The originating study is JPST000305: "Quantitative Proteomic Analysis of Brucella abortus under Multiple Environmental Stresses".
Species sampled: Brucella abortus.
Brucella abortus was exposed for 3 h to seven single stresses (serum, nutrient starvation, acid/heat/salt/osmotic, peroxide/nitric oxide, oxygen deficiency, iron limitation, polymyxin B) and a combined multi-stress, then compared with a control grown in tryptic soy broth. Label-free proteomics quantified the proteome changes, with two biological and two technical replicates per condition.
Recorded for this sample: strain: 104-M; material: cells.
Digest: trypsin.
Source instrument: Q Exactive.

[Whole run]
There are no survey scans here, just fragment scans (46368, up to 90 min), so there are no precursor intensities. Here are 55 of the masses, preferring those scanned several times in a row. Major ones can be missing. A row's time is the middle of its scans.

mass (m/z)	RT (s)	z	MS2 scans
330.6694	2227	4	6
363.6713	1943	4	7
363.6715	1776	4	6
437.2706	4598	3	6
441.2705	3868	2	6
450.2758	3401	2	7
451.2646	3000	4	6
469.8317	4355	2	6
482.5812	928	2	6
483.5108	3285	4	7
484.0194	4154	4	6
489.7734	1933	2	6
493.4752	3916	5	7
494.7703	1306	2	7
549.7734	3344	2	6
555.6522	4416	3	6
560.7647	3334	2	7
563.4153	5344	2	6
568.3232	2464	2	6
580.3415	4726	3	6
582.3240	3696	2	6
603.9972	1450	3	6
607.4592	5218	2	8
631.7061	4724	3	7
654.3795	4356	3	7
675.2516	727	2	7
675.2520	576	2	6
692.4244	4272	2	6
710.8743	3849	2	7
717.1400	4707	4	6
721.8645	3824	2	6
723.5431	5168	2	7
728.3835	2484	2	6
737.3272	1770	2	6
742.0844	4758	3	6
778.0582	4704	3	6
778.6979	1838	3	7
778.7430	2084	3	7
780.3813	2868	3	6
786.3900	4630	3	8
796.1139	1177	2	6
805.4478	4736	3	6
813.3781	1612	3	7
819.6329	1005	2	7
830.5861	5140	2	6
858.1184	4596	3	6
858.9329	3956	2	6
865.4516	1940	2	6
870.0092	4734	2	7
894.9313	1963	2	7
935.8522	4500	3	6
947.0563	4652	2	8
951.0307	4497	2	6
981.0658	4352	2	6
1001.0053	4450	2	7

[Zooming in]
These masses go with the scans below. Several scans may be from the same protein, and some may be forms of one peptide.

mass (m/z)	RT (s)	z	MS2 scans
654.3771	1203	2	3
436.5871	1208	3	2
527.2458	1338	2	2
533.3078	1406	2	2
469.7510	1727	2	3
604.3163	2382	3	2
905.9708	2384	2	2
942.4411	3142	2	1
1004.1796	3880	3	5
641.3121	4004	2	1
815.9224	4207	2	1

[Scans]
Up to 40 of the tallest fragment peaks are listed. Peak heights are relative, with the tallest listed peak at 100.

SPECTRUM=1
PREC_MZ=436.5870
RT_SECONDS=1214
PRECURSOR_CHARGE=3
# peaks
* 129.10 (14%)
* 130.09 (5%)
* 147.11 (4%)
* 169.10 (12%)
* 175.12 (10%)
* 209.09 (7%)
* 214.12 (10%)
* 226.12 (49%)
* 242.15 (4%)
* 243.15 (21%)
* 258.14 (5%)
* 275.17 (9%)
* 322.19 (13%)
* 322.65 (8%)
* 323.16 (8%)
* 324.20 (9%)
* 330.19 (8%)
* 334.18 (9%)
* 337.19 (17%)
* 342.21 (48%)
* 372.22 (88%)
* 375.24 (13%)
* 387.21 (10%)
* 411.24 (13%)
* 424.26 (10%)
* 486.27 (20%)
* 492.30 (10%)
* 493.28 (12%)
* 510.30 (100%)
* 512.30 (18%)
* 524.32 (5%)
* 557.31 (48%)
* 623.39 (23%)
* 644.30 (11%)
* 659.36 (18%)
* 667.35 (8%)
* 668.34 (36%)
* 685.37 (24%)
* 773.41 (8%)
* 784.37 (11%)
Matched peaks:
y1 +K: 147.11
y2 +Q: 275.17
y3 +P: 372.22
y4 +N: 486.27
y5 +A: 557.31
y6 +Q: 685.37
b2 +NK: 243.15
b3 +V: 342.21
b5 +PA: 510.30
b6 +L: 623.39
y1-H2O: 129.10
y1-NH3: 130.09
y2-NH3: 258.14
y6-NH3: 668.34
b2-NH3: 226.12
b3-H2O: 324.20
b5-H2O: 492.30
b5-NH3: 493.28
internal PA: 169.10
internal LQ: 242.15
Interpretation: NKVPALQANPQK (confidence 99%)

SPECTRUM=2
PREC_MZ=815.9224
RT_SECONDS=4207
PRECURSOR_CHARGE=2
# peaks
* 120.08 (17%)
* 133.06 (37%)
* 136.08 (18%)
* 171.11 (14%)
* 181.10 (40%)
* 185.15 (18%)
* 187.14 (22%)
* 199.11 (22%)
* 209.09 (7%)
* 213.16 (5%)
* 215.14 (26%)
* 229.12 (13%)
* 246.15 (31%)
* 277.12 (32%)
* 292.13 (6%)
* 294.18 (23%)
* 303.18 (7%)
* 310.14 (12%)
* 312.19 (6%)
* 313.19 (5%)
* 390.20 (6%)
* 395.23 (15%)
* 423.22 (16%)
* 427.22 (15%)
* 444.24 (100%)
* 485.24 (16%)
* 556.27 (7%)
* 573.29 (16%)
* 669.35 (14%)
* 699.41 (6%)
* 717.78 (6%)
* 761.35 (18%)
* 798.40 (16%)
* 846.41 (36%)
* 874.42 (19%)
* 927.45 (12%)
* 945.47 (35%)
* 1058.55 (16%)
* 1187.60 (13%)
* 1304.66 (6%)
Matched peaks:
y1 +N: 133.06
y2 +L: 246.15
y4 +PT: 444.24
y5 +E: 573.29
b2 +FE: 277.12
b3 +I: 390.20
b7: 761.35
b8 +L: 874.42
b9 +A: 945.47
b10 +I: 1058.55
b11 +E: 1187.60
y2-NH3: 229.12
y4-NH3: 427.22
y6-NH3: 669.35
b9-H2O: 927.45
internal IG: 171.11
internal PT-H2O: 181.10
internal TL-CO: 187.14
internal PT: 199.11
internal TL: 215.14
internal PTL-H2O: 294.18
internal PTL: 312.19
F immonium: 120.08
Interpretation: FEIGGEQLAIEPTLN (confidence 99%)

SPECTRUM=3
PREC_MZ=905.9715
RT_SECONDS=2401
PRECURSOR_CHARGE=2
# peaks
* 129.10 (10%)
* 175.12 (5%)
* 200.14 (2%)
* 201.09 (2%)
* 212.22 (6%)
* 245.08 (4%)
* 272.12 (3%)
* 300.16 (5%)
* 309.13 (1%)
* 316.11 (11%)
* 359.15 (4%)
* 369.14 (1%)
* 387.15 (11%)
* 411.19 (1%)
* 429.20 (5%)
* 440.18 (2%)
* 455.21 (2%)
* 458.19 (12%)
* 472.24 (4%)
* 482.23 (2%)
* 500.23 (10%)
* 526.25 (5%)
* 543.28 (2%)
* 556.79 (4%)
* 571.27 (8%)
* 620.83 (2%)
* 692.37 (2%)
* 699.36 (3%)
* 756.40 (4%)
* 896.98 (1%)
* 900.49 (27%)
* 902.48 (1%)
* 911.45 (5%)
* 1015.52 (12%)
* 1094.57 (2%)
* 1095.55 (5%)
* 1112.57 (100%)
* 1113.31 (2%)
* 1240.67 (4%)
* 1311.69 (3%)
Matched peaks:
y1 +R: 175.12
y9: 900.49
y10 +N[Deamidated]: 1015.52
y11 +P: 1112.57
y11 2+: 556.79
y12 +K: 1240.67
y12 2+: 620.83
y13 +A: 1311.69
y15 2+ +EA: 756.40
b3 +LAD: 300.16
b4 +E: 429.20
b5 +A: 500.23
b6 +A: 571.27
b7 +K: 699.36
b9 +PN[Deamidated]: 911.45
y11-H2O: 1094.57
y11-NH3: 1095.55
b4-H2O: 411.19
b5-H2O: 482.23
a5: 472.24
a6: 543.28
internal AK: 200.14
internal EA: 201.09
internal DE: 245.08
internal EAA: 272.12
internal ADE: 316.11
internal ADEA: 387.15
Interpretation: LADEAAKPN[Deamidated]GGNLAEAIR (confidence 90%)

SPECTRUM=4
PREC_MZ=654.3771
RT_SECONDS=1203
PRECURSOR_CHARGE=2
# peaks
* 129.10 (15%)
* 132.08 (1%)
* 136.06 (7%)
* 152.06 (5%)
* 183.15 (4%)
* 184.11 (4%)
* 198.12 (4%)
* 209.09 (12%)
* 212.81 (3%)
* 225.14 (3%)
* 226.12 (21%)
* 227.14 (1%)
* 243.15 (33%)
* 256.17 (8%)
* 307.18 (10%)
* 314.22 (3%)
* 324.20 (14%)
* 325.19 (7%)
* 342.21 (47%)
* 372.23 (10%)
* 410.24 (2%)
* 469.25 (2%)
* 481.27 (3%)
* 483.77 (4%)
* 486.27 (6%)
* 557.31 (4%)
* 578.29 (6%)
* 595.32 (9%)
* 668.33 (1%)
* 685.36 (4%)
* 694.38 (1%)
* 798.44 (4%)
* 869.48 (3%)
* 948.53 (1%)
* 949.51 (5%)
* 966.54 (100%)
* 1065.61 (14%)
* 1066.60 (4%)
The same neutral mass as scan 1, at another charge and at about the same time. Shared peaks include that scan's b2, b3, y3, y4, y5 and y6.
Matched peaks:
y3 +PQK: 372.23
y4 +N: 486.27
y5 +A: 557.31
y6 +Q: 685.36
y7 +L: 798.44
y8 +A: 869.48
y9 +P: 966.54
y9 2+: 483.77
y10 +V: 1065.61
b2 +NK: 243.15
b3 +V: 342.21
y1-H2O: 129.10
y4-NH3: 469.25
y9-NH3: 949.51
b2-H2O: 225.14
b2-NH3: 226.12
b3-H2O: 324.20
b3-NH3: 325.19
a3: 314.22
internal PALQ: 410.24
internal PALQA: 481.27
internal PALQAN: 595.32
Interpretation: NKVPALQANPQK (confidence 99%)

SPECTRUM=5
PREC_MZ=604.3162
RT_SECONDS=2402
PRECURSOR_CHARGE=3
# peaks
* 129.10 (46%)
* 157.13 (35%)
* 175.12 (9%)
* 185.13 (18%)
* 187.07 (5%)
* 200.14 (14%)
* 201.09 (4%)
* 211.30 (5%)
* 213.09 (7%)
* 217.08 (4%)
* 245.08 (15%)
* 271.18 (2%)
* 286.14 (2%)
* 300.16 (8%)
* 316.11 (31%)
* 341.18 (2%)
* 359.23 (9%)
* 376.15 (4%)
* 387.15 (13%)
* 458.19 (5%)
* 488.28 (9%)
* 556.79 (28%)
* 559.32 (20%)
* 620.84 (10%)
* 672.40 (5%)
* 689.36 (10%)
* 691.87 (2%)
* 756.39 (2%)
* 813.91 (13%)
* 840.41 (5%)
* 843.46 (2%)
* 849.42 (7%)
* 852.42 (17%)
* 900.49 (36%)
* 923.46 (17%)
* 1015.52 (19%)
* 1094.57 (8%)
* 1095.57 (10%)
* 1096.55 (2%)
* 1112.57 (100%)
Same neutral mass as scan 3, in a different charge state and at about the same time. Recurring here: scan 3's b3, y1, y9, y10, y11, y11 2+, y12 2+ and y15 2+.
Matched peaks:
y1 +R: 175.12
y4 +EAI: 488.28
y5 +A: 559.32
y6 +L: 672.40
y8 +GN: 843.46
y9 +G: 900.49
y10 +N[Deamidated]: 1015.52
y11 +P: 1112.57
y11 2+: 556.79
y12 2+ +K: 620.84
y14 2+ +AA: 691.87
y15 2+ +E: 756.39
y16 2+ +D: 813.91
y17 2+ +A: 849.42
b2 +LA: 185.13
b3 +D: 300.16
y2-NH3: 271.18
y11-H2O: 1094.57
b7-H2O 2+: 341.18
a2: 157.13
internal AD: 187.07
internal AK: 200.14
internal EA: 201.09
internal PN[Deamidated]: 213.09
internal DE-CO: 217.08
internal DE: 245.08
internal ADE: 316.11
internal ADEA: 387.15
y11-H2O iso1: 1095.57
Interpretation: LADEAAKPN[Deamidated]GGNLAEAIR (confidence 99%)

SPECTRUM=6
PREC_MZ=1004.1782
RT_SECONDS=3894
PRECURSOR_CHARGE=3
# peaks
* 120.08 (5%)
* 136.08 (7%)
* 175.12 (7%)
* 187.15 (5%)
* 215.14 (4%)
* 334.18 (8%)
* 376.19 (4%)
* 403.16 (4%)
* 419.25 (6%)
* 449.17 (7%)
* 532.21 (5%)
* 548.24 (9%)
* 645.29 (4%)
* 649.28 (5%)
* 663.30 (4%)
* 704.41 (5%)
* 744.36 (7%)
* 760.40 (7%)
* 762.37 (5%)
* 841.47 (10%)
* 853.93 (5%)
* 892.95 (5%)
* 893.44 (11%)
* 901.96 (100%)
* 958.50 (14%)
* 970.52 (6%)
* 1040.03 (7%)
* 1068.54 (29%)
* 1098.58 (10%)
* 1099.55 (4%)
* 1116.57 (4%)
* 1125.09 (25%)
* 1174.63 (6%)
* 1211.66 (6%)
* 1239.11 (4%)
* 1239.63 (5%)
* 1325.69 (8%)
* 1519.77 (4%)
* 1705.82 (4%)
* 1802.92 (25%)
Matched peaks:
y1 +R: 175.12
y3 +MI: 419.25
y6 +SVV: 704.41
y7 +H: 841.47
y8 +E: 970.52
y9 +Q: 1098.58
y10 +L: 1211.66
y11 +N: 1325.69
y13 +GH: 1519.77
y13 2+: 760.40
y15 +GE: 1705.82
y16 +P: 1802.92
y16 2+: 901.96
y17 2+ +I: 958.50
y18 2+ +Y: 1040.03
y19 2+ +G: 1068.54
y20 2+ +I: 1125.09
y21 2+ +V: 1174.63
y22 2+ +E: 1239.11
b2 +LT: 215.14
b6: 663.30
b7 +V: 762.37
y16-H2O 2+: 892.95
y16-NH3 2+: 893.44
y20-NH3 2+: 1116.57
b6-H2O: 645.29
b7-H2O: 744.36
a2: 187.15
internal IGY: 334.18
internal FEV: 376.19
internal N[Deamidated]GFE: 449.17
F immonium: 120.08
Y immonium: 136.08
Interpretation: LTN[Deamidated]GFEVIGYIPGEGHNLQEHSVVMIR (confidence 80%) or anything else (confidence 20%)

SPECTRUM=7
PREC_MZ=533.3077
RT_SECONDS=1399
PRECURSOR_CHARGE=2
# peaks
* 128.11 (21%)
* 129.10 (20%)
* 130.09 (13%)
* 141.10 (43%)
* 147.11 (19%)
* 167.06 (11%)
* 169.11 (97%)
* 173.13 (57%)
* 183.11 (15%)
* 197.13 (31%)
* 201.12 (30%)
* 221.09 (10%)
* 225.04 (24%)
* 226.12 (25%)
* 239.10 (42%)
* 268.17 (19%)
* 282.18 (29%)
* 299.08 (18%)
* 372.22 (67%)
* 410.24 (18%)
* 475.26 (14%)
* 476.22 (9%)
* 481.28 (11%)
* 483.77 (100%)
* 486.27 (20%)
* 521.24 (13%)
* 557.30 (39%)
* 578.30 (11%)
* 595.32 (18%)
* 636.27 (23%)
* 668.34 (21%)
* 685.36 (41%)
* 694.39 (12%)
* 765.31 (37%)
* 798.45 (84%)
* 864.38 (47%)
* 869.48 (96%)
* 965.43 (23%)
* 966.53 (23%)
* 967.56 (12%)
Relative to scan 1, this peptide measures about 242.14 Da lighter. The peaks in common include that scan's y1, y3, y4, y5 and y6. Shifted by that mass: scan 1's b5 to 268.17 (b3 here).
Matched peaks:
y1 +K: 147.11
y3 +PQ: 372.22
y4 +N: 486.27
y5 +A: 557.30
y6 +Q: 685.36
y7 +L: 798.45
y8 +A: 869.48
y9 2+ +P: 483.77
b2 +VP: 197.13
b3 +A: 268.17
b7: 694.39
y1-H2O: 129.10
y1-NH3: 130.09
y6-NH3: 668.34
y9-NH3 2+: 475.26
internal PQ: 226.12
internal PAL: 282.18
internal PALQ: 410.24
internal PALQA: 481.28
internal PALQAN: 595.32
Interpretation: VPALQANPQK (confidence 99%)

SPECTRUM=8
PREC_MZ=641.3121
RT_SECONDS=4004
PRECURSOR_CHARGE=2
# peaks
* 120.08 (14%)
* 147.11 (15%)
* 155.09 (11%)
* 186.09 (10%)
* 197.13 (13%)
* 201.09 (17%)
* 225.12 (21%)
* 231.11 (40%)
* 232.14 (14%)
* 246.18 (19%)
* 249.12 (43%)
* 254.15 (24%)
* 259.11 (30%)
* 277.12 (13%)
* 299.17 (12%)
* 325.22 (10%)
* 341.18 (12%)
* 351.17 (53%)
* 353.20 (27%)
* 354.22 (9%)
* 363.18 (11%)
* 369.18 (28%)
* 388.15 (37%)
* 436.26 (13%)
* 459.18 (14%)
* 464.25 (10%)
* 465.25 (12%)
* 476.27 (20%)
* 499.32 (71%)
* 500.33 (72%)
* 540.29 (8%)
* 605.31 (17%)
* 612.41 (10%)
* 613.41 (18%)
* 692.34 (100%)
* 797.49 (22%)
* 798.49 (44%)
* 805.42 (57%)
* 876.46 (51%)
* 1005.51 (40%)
Matched peaks:
y3 +MGR: 363.18
y4 +L: 476.27
y5 +E: 605.31
y6 +S: 692.34
y7 +L: 805.42
y8 +A: 876.46
y9 +E: 1005.51
b2 +EF: 277.12
b2-H2O: 259.11
b3-H2O: 388.15
b4-H2O: 459.18
a2: 249.12
F immonium: 120.08
Interpretation: EFEALSELMGR (confidence 99%)

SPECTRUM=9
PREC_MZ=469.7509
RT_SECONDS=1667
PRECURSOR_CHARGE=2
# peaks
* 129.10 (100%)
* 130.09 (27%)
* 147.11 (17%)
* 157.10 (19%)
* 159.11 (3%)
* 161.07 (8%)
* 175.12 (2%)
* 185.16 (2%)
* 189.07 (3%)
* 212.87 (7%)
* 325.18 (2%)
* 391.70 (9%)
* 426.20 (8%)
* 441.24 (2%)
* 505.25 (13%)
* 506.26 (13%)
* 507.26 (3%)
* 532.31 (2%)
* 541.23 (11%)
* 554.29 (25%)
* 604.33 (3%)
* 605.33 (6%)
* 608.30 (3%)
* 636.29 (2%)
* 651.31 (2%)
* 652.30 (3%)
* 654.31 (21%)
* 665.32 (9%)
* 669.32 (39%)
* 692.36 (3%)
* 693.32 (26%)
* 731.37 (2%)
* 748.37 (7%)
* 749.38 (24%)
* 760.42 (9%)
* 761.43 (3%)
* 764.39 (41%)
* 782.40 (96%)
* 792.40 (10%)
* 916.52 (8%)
Matched peaks:
y1 +K: 147.11
y5: 532.31
y6 +D[Cation:Na]: 669.32
y7 +L: 782.40
y7 2+: 391.70
y8 2+ +V: 441.24
b2 +GV: 157.10
b6: 636.29
b7 +G: 693.32
b8 +V: 792.40
y6-H2O: 651.31
y6-NH3: 652.30
y7-H2O: 764.39
a2: 129.10
a6: 608.30
a7: 665.32
Interpretation: GVLDTQGVK with a sodium ion in place of a proton (+21.982 Da); the site is not settled (confidence 90%)

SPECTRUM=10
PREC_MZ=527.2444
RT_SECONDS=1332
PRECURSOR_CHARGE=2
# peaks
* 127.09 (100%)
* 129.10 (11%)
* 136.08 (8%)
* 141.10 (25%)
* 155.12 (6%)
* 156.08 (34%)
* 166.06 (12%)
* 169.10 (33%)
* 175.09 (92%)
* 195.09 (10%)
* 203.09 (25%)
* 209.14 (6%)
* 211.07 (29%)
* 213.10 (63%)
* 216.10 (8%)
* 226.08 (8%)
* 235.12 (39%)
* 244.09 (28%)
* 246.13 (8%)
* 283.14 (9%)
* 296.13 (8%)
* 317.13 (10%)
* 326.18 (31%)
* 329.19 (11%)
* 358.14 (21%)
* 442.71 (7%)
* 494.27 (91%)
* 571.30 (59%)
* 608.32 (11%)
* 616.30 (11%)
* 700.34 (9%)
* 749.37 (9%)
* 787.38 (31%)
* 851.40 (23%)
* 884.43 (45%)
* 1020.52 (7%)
Matched peaks:
y1 +H: 156.08
y2 +G: 213.10
y3 +I: 326.18
y5 +PA: 494.27
y6 +N: 608.32
y8 +NE: 851.40
b2 +AM: 203.09
b3 +N: 317.13
y2-H2O: 195.09
internal NPA: 283.14
internal NEN: 358.14
Interpretation: AMNENPAIGH (confidence 99%)

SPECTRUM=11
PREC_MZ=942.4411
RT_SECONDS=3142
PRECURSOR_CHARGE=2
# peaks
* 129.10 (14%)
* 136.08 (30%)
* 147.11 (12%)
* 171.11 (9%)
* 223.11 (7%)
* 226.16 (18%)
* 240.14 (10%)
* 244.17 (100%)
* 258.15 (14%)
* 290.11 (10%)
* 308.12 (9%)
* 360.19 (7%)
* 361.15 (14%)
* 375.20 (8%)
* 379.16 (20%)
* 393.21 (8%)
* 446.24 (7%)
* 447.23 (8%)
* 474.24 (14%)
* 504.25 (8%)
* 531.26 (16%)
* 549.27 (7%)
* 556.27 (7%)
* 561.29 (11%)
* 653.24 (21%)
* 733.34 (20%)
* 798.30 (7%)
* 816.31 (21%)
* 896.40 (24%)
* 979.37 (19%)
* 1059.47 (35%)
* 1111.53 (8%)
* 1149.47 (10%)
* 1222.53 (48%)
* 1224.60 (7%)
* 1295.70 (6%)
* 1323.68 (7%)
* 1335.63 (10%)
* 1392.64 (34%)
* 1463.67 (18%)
Matched peaks:
y1 +K: 147.11
y2 +P: 244.17
y5 +TTD: 561.29
y7 +GD: 733.34
y8 +Y: 896.40
y9 +Y: 1059.47
y10 +Y: 1222.53
y11 +L: 1335.63
y12 +G: 1392.64
y13 +A: 1463.67
b2 +IG: 171.11
b3 +S: 258.15
b6 +YAG: 549.27
y1-H2O: 129.10
y2-H2O: 226.16
b3-H2O: 240.14
b5-H2O: 474.24
b6-H2O: 531.26
internal GSY-H2O: 290.11
internal GSY: 308.12
internal GSYA: 379.16
Y immonium: 136.08
Interpretation: IGSYAGLYYYGDTTDPK (confidence 99%)

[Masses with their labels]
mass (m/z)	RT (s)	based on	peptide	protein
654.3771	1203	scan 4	NKVPALQANPQK	rpsL
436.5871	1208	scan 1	NKVPALQANPQK	rpsL
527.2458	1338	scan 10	AMNENPAIGH	pepF
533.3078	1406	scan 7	VPALQANPQK	rpsL
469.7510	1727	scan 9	GVLDTQGVK with a sodium ion in place of a proton (+21.982 Da) (unlocalised)	rpsL
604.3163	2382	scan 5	LADEAAKPN[Deamidated]GGNLAEAIR	pepF
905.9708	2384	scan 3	LADEAAKPN[Deamidated]GGNLAEAIR	pepF
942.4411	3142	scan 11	IGSYAGLYYYGDTTDPK	pepF
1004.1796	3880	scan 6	LTN[Deamidated]GFEVIGYIPGEGHNLQEHSVVMIR (uncertain)	rpsL, if the peptide is right
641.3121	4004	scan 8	EFEALSELMGR	pepF
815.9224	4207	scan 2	FEIGGEQLAIEPTLN	pepF

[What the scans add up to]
- Scans 1, 4, 7 and 9: 3 peptides of Small ribosomal subunit protein uS12 (rpsL, Q57CQ3). These scans cover residues 19-30 and 100-108 of its 123 residues. Scan 6 may belong here too.
- Scans 2, 3, 5, 8, 10 and 11: 5 peptides of PepF, oligoendopeptidase F (pepF, Q57A02). These scans cover residues 71-116, 153-162 and 210-224 of its 620 residues.